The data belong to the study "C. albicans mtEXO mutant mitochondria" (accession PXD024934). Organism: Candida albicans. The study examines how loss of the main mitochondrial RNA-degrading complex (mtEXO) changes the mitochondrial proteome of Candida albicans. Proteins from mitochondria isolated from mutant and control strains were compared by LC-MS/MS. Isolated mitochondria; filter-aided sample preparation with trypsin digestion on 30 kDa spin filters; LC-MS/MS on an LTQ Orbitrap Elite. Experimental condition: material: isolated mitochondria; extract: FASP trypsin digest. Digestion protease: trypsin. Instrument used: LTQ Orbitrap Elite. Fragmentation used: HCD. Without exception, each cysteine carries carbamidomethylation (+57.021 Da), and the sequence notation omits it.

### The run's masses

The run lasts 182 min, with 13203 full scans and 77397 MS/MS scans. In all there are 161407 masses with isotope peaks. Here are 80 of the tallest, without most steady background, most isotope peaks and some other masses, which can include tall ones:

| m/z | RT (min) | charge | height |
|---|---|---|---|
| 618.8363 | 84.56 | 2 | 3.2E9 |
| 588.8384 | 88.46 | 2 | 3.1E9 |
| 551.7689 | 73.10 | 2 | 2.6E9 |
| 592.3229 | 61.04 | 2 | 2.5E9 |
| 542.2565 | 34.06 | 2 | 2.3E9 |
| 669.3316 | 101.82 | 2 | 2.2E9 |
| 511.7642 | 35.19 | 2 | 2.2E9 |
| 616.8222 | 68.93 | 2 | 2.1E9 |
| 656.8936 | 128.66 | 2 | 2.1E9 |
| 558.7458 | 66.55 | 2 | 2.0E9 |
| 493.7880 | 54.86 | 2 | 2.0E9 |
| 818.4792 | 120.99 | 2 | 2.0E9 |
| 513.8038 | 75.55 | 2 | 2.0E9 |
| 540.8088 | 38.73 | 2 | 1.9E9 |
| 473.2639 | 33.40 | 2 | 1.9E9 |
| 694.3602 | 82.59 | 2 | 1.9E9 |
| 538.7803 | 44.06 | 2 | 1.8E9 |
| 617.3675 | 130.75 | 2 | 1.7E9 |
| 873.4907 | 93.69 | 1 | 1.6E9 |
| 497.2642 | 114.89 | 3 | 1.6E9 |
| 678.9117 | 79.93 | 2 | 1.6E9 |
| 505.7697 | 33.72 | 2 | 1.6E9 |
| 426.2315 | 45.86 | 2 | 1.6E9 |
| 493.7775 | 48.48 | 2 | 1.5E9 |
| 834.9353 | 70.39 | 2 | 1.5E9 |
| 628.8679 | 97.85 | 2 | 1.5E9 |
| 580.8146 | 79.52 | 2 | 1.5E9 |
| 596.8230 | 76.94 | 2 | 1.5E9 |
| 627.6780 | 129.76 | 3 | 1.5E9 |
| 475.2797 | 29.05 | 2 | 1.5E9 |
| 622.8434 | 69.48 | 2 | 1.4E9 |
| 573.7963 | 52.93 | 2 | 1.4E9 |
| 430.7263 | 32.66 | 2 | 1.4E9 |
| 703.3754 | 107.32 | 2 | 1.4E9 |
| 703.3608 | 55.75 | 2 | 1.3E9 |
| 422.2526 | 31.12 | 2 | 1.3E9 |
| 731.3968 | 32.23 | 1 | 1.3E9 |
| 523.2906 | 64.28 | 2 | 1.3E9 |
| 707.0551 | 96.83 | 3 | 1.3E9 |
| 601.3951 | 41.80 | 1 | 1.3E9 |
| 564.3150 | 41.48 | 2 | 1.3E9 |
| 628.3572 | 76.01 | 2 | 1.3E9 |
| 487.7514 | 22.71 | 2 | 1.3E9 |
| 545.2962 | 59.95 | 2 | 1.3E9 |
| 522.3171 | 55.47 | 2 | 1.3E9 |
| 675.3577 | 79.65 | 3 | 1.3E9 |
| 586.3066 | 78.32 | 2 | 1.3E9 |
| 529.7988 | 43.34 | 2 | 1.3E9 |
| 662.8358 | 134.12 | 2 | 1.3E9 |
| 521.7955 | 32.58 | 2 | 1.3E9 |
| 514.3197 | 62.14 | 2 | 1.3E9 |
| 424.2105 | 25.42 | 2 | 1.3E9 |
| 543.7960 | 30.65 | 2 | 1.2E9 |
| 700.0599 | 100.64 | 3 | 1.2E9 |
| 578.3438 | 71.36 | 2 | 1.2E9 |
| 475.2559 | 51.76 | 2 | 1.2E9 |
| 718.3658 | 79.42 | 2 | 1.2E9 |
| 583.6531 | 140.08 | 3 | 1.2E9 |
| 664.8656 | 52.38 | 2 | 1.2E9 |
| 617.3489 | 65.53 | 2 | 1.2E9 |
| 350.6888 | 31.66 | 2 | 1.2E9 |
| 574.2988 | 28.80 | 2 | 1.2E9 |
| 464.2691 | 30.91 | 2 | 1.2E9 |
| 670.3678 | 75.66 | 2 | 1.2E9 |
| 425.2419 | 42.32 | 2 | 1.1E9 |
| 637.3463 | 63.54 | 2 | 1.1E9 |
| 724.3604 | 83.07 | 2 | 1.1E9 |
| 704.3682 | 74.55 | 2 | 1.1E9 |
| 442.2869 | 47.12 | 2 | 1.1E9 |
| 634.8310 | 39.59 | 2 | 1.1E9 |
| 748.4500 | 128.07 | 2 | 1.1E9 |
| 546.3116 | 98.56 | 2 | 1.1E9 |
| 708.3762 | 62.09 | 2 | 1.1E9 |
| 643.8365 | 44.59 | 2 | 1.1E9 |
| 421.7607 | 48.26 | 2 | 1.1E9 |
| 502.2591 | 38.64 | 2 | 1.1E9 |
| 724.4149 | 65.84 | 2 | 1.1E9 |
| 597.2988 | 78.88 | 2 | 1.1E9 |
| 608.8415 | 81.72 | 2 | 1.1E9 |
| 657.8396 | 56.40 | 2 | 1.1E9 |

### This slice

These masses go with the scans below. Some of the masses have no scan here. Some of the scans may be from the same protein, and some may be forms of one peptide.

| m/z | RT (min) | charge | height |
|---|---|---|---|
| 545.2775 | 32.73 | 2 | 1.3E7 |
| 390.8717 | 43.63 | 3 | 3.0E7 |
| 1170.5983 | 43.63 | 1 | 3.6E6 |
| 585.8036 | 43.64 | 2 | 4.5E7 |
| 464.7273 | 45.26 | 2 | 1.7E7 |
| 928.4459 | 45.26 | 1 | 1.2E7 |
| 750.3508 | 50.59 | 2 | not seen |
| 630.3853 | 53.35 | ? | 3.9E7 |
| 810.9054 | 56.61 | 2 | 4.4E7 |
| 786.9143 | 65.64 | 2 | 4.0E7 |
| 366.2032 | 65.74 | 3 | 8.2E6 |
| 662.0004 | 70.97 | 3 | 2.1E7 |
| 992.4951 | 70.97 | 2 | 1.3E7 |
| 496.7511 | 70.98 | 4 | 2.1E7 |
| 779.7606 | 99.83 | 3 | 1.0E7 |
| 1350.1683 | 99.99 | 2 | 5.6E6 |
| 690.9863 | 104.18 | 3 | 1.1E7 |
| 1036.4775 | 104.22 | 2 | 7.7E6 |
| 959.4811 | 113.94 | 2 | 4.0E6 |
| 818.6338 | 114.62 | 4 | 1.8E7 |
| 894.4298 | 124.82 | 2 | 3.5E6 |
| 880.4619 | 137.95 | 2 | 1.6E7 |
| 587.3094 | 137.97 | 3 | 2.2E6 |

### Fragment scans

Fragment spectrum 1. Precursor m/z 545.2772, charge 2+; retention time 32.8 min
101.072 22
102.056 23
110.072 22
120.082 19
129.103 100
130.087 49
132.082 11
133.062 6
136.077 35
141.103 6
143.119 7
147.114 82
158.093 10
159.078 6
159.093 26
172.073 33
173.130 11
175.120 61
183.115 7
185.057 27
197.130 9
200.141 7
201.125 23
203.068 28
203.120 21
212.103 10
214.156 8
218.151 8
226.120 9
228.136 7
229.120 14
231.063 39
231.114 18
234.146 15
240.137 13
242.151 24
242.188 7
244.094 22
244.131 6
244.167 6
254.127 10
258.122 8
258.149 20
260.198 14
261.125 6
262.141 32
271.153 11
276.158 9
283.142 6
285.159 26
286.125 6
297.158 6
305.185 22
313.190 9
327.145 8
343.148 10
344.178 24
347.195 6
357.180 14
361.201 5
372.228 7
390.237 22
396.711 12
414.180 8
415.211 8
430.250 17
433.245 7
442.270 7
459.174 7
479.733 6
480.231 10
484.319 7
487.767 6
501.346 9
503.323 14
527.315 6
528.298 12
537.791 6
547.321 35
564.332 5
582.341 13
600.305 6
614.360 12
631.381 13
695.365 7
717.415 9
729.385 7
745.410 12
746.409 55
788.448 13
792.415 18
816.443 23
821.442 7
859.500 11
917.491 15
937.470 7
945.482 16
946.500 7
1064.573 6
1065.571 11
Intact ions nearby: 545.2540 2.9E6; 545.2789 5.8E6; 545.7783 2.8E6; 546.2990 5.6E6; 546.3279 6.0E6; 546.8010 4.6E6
Candidate sequences: {"DDLDQIKDK": 0.99}
Ion assignments:
147.11 y1
262.14 y2
390.24 y3
503.32 y4
631.38 y5
746.41 y6
859.50 y7
430.25 y7++
487.77 y8++
231.06 b2
459.17 b4
129.10 y1-H2O
130.09 y1-NH3
244.13 y2-H2O
372.23 y3-H2O
614.36 y5-NH3
729.39 y6-NH3
203.07 a2
357.18 internal LDQ
101.07 Imm-Q

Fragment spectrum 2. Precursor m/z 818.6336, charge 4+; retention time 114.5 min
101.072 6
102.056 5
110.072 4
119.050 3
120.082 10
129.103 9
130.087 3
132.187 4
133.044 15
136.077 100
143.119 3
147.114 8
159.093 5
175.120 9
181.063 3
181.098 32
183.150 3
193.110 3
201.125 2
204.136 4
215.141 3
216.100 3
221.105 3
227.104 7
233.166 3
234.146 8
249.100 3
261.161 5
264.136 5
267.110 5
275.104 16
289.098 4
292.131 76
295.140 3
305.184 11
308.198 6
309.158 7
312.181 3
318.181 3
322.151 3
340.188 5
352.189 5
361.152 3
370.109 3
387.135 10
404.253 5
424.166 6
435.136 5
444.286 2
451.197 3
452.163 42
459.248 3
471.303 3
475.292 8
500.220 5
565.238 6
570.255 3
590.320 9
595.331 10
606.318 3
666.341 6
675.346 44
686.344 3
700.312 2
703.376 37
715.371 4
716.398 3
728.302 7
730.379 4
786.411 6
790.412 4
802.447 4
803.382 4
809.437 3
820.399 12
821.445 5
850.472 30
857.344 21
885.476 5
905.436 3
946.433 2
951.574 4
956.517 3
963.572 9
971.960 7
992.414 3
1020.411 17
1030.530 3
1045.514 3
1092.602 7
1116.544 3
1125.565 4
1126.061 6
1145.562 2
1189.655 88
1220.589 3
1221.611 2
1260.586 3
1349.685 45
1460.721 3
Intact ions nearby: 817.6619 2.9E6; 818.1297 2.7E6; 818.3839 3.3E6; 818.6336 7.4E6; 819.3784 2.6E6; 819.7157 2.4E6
Candidate sequences: unassigned

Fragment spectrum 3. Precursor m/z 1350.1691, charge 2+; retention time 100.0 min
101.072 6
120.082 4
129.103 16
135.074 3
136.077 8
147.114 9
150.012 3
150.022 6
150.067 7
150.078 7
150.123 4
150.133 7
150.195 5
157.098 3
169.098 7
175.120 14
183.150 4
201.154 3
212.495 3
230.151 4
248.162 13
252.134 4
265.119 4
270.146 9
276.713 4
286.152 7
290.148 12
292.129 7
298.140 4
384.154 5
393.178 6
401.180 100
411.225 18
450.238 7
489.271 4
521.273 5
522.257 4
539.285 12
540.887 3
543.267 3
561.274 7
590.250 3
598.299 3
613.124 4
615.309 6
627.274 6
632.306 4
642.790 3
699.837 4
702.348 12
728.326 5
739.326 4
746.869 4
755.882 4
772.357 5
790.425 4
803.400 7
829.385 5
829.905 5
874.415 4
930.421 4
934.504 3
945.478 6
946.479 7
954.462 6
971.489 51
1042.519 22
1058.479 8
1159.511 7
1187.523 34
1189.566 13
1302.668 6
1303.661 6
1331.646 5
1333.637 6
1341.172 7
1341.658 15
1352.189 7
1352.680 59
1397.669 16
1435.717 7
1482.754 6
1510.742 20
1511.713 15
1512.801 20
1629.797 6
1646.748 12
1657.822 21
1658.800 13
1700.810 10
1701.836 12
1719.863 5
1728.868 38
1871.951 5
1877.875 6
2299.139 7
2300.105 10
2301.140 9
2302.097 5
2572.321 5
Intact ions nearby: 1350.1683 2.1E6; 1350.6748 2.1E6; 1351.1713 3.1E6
Candidate sequences: {"REDPETTTQEPIIFAPATYQYTK": 0.99}
Ion assignments:
147.11 y1
248.16 y2
411.23 y3
539.29 y4
702.35 y5
803.40 y6
971.49 y8
1042.52 y9
1302.67 y11
1512.80 y13
2299.14 y20
286.15 b2
401.18 b3
627.27 b5
728.33 b6
829.39 b7
930.42 b8
1058.48 b9
1187.52 b10
642.79 b11++
1397.67 b12
1510.74 b13
755.88 b13++
1657.82 b14
1728.87 b15
129.10 y1-H2O
230.15 y2-H2O
521.27 y4-H2O
522.26 y4-NH3
954.46 y8-NH3
384.15 b3-NH3
746.87 b13-H2O++
1482.75 a13
1341.17 p-H2O++
1341.66 p-NH3++
169.10 internal AP
252.13 internal PAT-H2O
265.12 internal TY
270.15 internal PAT
292.13 internal YQ
393.18 internal TYQ
101.07 Imm-Q
120.08 Imm-F
136.08 Imm-Y
1303.66 y11 M+1

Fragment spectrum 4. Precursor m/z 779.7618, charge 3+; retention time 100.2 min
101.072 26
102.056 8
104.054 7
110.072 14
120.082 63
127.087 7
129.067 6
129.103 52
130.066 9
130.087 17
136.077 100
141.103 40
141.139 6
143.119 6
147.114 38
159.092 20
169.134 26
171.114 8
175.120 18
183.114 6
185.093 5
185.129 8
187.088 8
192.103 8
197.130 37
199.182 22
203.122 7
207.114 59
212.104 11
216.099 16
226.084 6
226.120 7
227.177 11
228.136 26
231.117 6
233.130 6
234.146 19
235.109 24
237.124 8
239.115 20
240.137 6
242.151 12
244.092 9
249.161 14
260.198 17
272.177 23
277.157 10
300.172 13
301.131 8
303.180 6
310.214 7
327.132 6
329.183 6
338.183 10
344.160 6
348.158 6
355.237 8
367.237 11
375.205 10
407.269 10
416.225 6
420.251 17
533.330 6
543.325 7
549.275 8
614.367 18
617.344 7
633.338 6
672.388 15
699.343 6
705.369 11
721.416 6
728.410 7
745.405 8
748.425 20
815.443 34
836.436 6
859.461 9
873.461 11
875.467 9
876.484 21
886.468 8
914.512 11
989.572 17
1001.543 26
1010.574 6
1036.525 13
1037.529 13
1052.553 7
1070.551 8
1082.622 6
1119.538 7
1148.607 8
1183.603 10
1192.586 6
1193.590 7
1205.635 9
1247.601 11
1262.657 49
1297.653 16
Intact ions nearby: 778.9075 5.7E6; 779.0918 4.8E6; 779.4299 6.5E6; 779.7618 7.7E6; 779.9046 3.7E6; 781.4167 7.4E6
Candidate sequences: unidentified

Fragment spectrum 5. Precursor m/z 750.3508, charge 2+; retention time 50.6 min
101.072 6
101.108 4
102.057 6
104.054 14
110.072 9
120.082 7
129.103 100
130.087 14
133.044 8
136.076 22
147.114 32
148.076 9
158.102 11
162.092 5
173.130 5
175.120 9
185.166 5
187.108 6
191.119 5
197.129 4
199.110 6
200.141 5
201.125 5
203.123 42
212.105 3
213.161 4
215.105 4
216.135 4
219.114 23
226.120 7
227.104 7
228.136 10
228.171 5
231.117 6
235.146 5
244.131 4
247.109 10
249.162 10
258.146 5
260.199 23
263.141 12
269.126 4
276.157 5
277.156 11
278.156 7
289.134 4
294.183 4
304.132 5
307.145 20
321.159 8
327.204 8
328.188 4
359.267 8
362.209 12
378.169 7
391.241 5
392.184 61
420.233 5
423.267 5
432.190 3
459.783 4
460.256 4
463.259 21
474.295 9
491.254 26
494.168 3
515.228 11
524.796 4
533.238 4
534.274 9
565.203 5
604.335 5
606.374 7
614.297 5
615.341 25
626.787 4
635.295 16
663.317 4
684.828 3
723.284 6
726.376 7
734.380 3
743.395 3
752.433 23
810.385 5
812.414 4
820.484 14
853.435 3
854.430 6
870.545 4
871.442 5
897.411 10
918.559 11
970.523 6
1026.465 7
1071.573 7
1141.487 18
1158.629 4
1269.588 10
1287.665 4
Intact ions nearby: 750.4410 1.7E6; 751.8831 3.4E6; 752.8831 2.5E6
Candidate sequences: {"MVKDESFENLCK": 0.99}
Ion assignments:
147.11 y1
307.15 y2
420.23 y3
534.27 y4
663.32 y5
810.39 y6
897.41 y7
1026.47 y8
1141.49 y9
1269.59 y10
635.30 y10++
684.83 y11++
231.12 b2
129.10 y1-H2O
130.09 y1-NH3
289.13 y2-H2O
626.79 y10-NH3++
203.12 a2
101.11 Imm-K
102.06 Imm-E
104.05 Imm-M
120.08 Imm-F
133.04 Imm-C(cam)

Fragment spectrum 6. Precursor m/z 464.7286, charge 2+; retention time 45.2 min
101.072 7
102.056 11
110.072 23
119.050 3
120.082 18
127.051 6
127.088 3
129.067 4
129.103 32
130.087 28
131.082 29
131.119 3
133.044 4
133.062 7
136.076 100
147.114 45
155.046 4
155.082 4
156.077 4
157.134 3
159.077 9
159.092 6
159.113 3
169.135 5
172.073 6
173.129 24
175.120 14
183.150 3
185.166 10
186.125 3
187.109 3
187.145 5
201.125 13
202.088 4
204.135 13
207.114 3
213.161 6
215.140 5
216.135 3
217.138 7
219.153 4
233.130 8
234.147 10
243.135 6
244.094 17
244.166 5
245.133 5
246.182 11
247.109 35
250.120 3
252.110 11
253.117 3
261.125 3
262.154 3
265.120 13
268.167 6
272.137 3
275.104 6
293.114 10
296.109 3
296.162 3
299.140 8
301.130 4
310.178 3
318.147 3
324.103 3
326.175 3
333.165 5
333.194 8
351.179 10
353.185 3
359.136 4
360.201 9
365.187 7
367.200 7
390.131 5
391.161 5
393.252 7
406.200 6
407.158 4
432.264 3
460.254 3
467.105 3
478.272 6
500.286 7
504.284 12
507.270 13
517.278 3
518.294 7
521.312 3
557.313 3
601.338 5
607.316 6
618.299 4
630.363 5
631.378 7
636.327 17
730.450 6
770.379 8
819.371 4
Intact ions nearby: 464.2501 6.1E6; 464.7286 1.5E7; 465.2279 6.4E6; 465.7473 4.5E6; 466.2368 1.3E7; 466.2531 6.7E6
Candidate sequences: {"SAYELMSK": 0.90}
Ion assignments:
147.11 y1
234.15 y2
365.19 y3
478.27 y4
607.32 y5
770.38 y6
159.08 b2
129.10 y1-H2O
130.09 y1-NH3
216.14 y2-H2O
131.08 a2
406.20 internal YEL
102.06 Imm-E
136.08 Imm-Y

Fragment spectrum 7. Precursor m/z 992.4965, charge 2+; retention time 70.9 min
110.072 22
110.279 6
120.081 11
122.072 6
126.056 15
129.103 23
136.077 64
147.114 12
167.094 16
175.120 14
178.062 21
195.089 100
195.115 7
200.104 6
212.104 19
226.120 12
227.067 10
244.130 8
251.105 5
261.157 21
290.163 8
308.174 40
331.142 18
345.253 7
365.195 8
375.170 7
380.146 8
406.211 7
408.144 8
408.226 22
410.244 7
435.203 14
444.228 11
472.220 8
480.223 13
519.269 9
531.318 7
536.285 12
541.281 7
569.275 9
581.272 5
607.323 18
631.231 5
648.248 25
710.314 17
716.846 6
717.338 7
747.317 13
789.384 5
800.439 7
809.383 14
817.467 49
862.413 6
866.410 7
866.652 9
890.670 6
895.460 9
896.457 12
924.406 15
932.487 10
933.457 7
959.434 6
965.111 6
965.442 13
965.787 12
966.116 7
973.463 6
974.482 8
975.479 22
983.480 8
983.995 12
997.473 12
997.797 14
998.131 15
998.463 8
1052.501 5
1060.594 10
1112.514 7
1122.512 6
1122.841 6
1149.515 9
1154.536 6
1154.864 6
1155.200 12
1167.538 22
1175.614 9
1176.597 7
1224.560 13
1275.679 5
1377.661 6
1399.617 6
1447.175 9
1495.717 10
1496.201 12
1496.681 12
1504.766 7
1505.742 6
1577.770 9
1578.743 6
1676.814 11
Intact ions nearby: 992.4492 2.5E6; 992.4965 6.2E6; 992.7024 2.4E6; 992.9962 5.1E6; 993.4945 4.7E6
Candidate sequences: {"GHLGDTEVDKDPLAQFNK": 0.99}
Ion assignments:
147.11 y1
261.16 y2
408.23 y3
536.29 y4
607.32 y5
817.47 y7
932.49 y8
1060.59 y9
1175.61 y10
1504.77 y13
1676.81 y15
895.46 y16++
195.09 b2
308.17 b3
365.20 b4
480.22 b5
581.27 b6
710.31 b7
809.38 b8
924.41 b9
1052.50 b10
1167.54 b11
1377.66 b13
862.41 b16++
129.10 y1-H2O
244.13 y2-NH3
800.44 y7-NH3
290.16 b3-H2O
1149.52 b11-H2O
167.09 a2
983.48 p-H2O++
984.00 p-NH3++
200.10 internal AQ
410.24 internal PLAQ
110.07 Imm-H
120.08 Imm-F

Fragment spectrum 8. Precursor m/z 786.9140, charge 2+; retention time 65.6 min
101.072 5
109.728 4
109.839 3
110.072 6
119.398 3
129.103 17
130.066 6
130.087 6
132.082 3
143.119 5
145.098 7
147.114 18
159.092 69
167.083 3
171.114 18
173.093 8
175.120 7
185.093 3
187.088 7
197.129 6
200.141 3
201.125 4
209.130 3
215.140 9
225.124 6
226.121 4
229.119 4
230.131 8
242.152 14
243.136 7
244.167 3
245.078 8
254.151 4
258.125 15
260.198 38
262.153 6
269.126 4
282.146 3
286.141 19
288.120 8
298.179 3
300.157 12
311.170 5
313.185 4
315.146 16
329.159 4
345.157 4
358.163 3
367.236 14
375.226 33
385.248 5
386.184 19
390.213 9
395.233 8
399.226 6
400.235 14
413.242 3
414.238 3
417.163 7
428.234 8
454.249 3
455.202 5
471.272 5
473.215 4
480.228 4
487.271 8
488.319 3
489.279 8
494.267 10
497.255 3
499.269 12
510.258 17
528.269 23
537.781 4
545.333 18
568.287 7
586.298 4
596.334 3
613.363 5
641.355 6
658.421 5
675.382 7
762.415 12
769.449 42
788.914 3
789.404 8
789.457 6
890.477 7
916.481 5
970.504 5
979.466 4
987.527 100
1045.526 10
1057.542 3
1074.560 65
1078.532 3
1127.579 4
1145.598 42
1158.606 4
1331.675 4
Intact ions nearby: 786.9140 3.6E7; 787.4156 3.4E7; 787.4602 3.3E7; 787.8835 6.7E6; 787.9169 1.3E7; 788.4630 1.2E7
Candidate sequences: {"IGAWASPQSSVVQSR": 0.99}
Ion assignments:
175.12 y1
262.15 y2
390.21 y3
489.28 y4
675.38 y6
762.42 y7
890.48 y8
987.53 y9
494.27 y9++
1074.56 y10
537.78 y10++
1145.60 y11
1331.68 y12
171.11 b2
242.15 b3
428.23 b4
499.27 b5
586.30 b6
471.27 y4-H2O
970.50 y9-NH3
1057.54 y10-NH3
1127.58 y11-H2O
568.29 b6-H2O
143.12 a2
400.24 a4
167.08 internal SP-H2O
185.09 internal SP
226.12 internal PQ
230.13 internal AW-CO
258.13 internal AW
315.15 internal GAW
345.16 internal WAS
386.18 internal GAWA
414.24 internal SVVQ
101.07 Imm-Q
159.09 Imm-W
Likely also present: TADEIEEANQVDIK [z=2] - y1 147.11, b2 173.09, y2 260.20, b3 288.12, y3 375.23, b4 417.16, y8 916.48, y9 1045.53, y10 1158.61

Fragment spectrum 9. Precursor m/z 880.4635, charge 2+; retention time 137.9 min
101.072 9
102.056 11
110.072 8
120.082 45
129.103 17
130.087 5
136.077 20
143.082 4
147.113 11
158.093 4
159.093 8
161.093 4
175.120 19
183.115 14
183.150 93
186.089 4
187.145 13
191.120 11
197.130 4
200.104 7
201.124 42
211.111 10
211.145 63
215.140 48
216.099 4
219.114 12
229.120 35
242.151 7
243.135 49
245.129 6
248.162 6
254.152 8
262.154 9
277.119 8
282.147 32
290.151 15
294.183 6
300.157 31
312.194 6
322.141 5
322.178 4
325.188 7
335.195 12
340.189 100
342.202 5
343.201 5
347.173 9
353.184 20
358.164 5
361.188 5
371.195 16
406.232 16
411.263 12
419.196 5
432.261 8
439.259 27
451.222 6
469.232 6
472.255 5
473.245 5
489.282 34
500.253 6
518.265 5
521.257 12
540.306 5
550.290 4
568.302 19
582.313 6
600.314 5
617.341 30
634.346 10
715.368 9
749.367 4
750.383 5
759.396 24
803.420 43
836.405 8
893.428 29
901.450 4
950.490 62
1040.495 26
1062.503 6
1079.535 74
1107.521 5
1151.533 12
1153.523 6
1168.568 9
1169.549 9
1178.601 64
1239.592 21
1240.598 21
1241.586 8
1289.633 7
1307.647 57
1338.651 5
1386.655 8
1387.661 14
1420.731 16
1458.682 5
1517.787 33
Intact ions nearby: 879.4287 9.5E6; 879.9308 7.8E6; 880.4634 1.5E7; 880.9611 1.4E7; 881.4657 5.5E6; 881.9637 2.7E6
Candidate sequences: {"IEPLEVEFWQGGLSR": 0.99}
Ion assignments:
175.12 y1
262.15 y2
432.26 y4
489.28 y5
617.34 y6
803.42 y7
950.49 y8
1079.54 y9
1178.60 y10
1307.65 y11
1420.73 y12
1517.79 y13
759.40 y13++
243.14 b2
340.19 b3
582.31 b5
158.09 y1-NH3
245.13 y2-NH3
472.26 y5-NH3
600.31 y6-NH3
1062.50 y9-NH3
1289.63 y11-H2O
322.18 b3-H2O
215.14 a2
312.19 a3
183.12 internal LS-H2O
183.15 internal PL-CO
186.09 internal QG
201.12 internal LS
211.15 internal PL
229.12 internal EV
277.12 internal EF
358.16 internal EVE
439.26 internal PLEV
469.23 internal EPLE
568.30 internal PLEVE
715.37 internal PLEVEF
101.07 Imm-Q
102.06 Imm-E
120.08 Imm-F
159.09 Imm-W

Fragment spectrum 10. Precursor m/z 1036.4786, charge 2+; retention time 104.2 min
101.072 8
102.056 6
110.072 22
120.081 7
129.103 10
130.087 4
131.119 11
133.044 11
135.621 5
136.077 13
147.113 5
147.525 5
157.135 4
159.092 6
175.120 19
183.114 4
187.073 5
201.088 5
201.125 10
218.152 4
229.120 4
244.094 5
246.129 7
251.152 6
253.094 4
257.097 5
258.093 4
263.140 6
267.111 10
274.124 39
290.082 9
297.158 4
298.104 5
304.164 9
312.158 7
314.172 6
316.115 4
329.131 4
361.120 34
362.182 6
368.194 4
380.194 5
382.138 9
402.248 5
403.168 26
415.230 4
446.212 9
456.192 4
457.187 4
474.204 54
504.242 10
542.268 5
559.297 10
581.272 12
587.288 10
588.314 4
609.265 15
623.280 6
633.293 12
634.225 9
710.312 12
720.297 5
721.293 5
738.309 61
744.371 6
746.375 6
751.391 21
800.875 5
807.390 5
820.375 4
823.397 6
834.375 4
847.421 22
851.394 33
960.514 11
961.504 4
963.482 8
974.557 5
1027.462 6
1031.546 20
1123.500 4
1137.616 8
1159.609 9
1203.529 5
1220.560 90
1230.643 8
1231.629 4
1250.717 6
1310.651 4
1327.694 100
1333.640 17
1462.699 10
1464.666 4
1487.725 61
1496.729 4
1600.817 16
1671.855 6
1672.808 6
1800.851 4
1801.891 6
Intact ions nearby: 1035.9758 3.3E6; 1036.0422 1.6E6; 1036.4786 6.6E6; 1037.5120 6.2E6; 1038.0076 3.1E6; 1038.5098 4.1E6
Candidate sequences: {"DLQDHEIPCPDYWGGIR with an M+1 precursor": 0.99}
Ion assignments:
175.12 y1
402.25 y4
751.39 y6
963.48 y8
1123.50 y9
1220.56 y10
1333.64 y11
1462.70 y12
229.12 b2
609.27 b5
738.31 b6
851.39 b7
1203.53 y10-NH3
720.30 b6-H2O
834.38 b7-NH3
201.13 a2
581.27 a5
710.31 a6
823.40 a7
1027.46 p-NH3++
362.18 internal HEI-H2O
380.19 internal HEI
382.14 internal DHE
101.07 Imm-Q
102.06 Imm-E
110.07 Imm-H
133.04 Imm-C(cam)
136.08 Imm-Y
159.09 Imm-W

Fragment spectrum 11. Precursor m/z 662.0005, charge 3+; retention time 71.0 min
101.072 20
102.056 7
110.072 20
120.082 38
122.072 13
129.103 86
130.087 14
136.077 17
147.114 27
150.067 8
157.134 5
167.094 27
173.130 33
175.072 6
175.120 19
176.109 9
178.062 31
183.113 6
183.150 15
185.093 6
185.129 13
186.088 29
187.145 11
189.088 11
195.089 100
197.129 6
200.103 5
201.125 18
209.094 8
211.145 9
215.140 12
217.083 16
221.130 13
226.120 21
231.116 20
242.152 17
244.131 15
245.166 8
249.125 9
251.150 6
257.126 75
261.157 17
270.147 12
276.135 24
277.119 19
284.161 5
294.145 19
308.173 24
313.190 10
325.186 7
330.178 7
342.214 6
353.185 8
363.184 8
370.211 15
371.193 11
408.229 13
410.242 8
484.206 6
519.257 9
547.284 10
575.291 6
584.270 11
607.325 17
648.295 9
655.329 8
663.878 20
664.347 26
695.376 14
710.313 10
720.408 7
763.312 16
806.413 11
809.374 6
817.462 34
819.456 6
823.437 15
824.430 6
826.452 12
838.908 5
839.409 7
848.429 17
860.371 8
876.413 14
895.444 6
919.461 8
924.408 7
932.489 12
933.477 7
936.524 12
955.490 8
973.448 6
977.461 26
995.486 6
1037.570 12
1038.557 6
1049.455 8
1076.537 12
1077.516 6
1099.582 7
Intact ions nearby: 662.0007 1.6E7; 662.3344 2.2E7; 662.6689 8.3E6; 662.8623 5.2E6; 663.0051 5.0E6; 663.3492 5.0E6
The same neutral mass as scan 7, in a different charge state and at about the same time. The peaks in common include that scan's b8, b9, y1, y2, y3, y5, y7 and y8.
Candidate sequences: {"GHLGDTEVDKDPLAQFNK": 0.99}
Ion assignments:
147.11 y1
261.16 y2
408.23 y3
607.33 y5
720.41 y6
817.46 y7
932.49 y8
838.91 y15++
195.09 b2
308.17 b3
710.31 b7
809.37 b8
924.41 b9
584.27 b11++
129.10 y1-H2O
130.09 y1-NH3
244.13 y2-NH3
519.26 y4-NH3
167.09 a2
313.19 internal LAQ
410.24 internal PLAQ
101.07 Imm-Q
102.06 Imm-E
110.07 Imm-H
120.08 Imm-F
839.41 y15++ M+1
Likely also present: SSLTLQSANYIK [z=2] - b2 175.07, y6 695.38, y7 823.44, y8 936.52, y9 1037.57

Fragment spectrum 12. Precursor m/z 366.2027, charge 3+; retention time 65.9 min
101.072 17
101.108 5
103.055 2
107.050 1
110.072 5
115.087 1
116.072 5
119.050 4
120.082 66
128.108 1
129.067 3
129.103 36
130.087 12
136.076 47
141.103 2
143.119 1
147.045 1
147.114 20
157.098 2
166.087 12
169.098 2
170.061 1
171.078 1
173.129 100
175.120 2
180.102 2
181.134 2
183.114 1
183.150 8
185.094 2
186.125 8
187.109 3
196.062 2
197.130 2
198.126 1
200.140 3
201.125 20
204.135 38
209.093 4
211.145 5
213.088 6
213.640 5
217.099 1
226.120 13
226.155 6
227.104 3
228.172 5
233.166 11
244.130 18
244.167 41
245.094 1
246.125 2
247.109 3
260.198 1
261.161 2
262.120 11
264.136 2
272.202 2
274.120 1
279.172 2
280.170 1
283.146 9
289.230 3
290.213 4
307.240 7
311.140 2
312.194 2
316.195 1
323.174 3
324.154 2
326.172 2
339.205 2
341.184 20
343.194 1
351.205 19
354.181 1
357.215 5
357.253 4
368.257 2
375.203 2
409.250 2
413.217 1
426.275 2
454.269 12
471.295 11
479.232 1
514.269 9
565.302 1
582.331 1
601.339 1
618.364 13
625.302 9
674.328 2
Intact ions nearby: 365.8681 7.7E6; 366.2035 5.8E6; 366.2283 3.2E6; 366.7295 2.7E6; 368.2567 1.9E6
Candidate sequences: no reliable match

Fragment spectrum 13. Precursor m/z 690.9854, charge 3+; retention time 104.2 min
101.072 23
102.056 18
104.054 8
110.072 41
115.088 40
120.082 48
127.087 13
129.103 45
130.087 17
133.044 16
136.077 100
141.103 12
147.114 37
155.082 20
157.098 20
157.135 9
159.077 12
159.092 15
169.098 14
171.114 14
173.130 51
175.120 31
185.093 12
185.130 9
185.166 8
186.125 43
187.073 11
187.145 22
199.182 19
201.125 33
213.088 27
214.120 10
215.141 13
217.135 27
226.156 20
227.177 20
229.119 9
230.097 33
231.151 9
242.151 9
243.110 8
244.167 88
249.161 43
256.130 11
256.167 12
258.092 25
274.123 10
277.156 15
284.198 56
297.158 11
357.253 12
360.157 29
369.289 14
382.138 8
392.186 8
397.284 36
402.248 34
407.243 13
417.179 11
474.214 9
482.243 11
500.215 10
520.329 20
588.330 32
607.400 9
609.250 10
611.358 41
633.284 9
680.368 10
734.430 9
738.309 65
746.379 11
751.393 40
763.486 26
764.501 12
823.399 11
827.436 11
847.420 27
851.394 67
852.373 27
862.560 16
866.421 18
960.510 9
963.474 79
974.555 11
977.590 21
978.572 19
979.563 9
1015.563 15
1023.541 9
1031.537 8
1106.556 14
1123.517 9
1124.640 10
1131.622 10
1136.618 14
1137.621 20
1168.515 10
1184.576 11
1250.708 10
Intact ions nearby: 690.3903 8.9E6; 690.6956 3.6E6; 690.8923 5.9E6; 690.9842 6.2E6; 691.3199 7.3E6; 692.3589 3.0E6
Candidate sequences: {"DLQDHEIPCPDYWGGIR": 0.99}
Ion assignments:
175.12 y1
402.25 y4
588.33 y5
751.39 y6
866.42 y7
963.47 y8
482.24 y8++
229.12 b2
738.31 b6
851.39 b7
201.13 a2
823.40 a7
382.14 internal DHE
101.07 Imm-Q
102.06 Imm-E
110.07 Imm-H
133.04 Imm-C(cam)
136.08 Imm-Y
159.09 Imm-W
Likely also present: TGPFDVGVHLLPK [z=2] - y1 147.11, b2 159.08, y2 244.17, b3 256.13, y3 357.25, y5 607.40, y7 763.49, y8 862.56, y9 977.59, b11 1136.62

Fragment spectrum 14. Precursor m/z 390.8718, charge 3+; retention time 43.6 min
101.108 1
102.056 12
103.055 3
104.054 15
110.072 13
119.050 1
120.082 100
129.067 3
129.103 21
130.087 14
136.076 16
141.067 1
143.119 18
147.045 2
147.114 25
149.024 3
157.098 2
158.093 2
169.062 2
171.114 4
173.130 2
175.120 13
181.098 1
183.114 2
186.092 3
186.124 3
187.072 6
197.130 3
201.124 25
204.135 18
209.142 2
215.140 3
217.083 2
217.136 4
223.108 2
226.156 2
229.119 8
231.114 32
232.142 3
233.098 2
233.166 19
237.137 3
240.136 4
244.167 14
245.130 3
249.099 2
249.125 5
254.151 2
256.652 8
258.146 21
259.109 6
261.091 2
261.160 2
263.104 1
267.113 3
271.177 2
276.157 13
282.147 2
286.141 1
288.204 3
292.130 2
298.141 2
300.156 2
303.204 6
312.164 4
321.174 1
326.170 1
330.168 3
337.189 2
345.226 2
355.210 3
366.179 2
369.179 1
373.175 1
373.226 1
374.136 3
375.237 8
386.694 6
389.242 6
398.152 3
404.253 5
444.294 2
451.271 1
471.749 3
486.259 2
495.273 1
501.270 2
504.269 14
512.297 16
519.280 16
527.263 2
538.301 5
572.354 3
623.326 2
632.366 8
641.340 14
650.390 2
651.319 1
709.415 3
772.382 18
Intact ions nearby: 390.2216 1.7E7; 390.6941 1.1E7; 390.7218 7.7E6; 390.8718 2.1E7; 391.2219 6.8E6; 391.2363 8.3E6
Candidate sequences: {"VEGIMEHVTR": 0.99}
Ion assignments:
175.12 y1
375.24 y3
512.30 y4
256.65 y4++
641.34 y5
321.17 y5++
772.38 y6
386.69 y6++
471.75 y8++
229.12 b2
286.14 b3
158.09 y1-NH3
495.27 y4-NH3
623.33 y5-H2O
527.26 y9-H2O++
201.12 a2
258.15 a3
282.15 internal EGI-H2O
300.16 internal EGI
366.18 internal EHV
398.15 internal MEH
102.06 Imm-E
104.05 Imm-M
110.07 Imm-H
Likely also present: FLDTVGK [z=2] - y1 147.11, y2 204.14, b2 261.16, y3 303.20, y4 404.25, y5 519.28, y6 632.37

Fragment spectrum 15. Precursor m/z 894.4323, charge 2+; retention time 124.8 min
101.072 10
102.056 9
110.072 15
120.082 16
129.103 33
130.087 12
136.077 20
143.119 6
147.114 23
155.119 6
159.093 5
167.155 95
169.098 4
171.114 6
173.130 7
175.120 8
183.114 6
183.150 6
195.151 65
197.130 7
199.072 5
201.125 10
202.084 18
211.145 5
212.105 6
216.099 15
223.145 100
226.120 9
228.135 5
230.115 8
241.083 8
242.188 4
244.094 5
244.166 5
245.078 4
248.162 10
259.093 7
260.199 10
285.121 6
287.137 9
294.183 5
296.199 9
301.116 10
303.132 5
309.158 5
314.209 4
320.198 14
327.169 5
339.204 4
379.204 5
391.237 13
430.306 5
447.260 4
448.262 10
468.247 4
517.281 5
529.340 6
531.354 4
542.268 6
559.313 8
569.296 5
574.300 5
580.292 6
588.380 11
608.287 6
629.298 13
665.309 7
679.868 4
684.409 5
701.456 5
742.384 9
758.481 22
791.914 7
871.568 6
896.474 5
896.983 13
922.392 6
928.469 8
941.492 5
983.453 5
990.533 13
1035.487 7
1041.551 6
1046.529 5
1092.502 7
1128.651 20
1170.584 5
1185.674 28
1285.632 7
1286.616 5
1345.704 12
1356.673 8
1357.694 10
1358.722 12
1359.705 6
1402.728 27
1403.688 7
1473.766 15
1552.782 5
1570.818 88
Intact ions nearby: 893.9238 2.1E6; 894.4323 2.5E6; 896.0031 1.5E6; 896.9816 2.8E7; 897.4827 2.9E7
Candidate sequences: {"SNTQADELWLSYMTK with an M+1 precursor": 0.90}
Ion assignments:
147.11 y1
248.16 y2
379.20 y3
542.27 y4
629.30 y5
742.38 y6
928.47 y7
1041.55 y8
1170.58 y9
1285.63 y10
1356.67 y11
202.08 b2
303.13 b3
129.10 y1-H2O
130.09 y1-NH3
285.12 b3-H2O
101.07 Imm-Q
102.06 Imm-E
136.08 Imm-Y
159.09 Imm-W

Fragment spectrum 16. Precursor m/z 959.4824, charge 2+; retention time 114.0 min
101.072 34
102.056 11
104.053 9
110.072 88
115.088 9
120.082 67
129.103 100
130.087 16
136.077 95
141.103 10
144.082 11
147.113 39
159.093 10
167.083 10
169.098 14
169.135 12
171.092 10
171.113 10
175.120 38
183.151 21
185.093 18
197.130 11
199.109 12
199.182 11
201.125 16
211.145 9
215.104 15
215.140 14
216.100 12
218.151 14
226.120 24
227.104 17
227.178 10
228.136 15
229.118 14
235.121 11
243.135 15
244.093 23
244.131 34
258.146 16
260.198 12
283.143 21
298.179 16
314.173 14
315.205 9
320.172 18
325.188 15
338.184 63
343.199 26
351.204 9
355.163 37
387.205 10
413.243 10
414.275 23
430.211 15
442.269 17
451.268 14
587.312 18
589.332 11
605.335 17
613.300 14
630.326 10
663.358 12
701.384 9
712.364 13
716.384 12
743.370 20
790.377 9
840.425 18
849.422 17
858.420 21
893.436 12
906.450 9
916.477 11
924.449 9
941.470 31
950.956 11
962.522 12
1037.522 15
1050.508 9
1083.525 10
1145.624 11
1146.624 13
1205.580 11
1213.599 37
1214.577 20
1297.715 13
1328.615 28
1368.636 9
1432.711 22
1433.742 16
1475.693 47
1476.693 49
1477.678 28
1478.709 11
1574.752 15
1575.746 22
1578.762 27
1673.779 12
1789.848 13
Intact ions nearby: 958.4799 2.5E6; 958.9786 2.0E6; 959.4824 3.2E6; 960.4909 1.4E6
Candidate sequences: {"KDVVFDNNELYEYLR with an M+1 precursor": 0.98}
Ion assignments:
175.12 y1
451.27 y3
743.37 y5
1213.60 y9
1328.62 y10
1475.69 y11
1574.75 y12
244.13 b2
343.20 b3
442.27 b4
589.33 b5
226.12 b2-H2O
227.10 b2-NH3
325.19 b3-H2O
315.21 a3
414.28 a4
314.17 internal DVV
102.06 Imm-E
120.08 Imm-F
136.08 Imm-Y
1476.69 y11 M+1
1575.75 y12 M+1

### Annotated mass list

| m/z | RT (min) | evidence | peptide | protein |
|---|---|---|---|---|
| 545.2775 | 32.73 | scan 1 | DDLDQIKDK | PDX3 |
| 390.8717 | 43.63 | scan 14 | VEGIMEHVTR | PDX3 |
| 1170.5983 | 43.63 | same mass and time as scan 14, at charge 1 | VEGIMEHVTR | PDX3 |
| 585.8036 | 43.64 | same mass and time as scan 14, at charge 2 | VEGIMEHVTR | PDX3 |
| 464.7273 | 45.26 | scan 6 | SAYELMSK | SEC15 |
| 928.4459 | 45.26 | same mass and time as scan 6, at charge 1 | SAYELMSK | SEC15 |
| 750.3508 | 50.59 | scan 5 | MVKDESFENLCK | SEC15 |
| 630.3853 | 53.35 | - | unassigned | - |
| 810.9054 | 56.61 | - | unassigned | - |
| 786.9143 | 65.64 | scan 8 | IGAWASPQSSVVQSR | PDX3 |
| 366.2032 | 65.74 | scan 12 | unassigned | - |
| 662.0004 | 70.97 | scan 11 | GHLGDTEVDKDPLAQFNK | PDX3 |
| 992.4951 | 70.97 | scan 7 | GHLGDTEVDKDPLAQFNK | PDX3 |
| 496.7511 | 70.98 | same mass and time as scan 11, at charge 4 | GHLGDTEVDKDPLAQFNK | PDX3 |
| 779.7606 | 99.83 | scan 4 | unassigned | - |
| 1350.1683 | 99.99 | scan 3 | REDPETTTQEPIIFAPATYQYTK | PDX3 |
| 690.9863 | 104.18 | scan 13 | DLQDHEIPCPDYWGGIR | PDX3 |
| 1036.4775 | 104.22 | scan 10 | DLQDHEIPCPDYWGGIR with an M+1 precursor | PDX3 |
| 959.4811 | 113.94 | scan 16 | KDVVFDNNELYEYLR with an M+1 precursor | SEC15 |
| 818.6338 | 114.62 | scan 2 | unassigned | - |
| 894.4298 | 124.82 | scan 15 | SNTQADELWLSYMTK with an M+1 precursor | SEC15 |
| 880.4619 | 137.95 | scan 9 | IEPLEVEFWQGGLSR | PDX3 |
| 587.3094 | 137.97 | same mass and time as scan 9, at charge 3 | IEPLEVEFWQGGLSR | PDX3 |

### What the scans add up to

- Scans 1, 3, 7, 8, 9, 10, 11, 13 and 14: 7 peptides of pyridoxal 5'-phosphate synthase (PDX3, A0A1D8PSU2). These scans cover residues 36-76, 159-168, 184-207 and 214-245 of its 269 residues.
- Scans 5, 6, 15 and 16: 4 peptides of Exocyst complex component SEC15 (SEC15, A0A1D8PM29). These scans cover residues 134-141, 221-232, 349-363 and 385-399 of its 892 residues.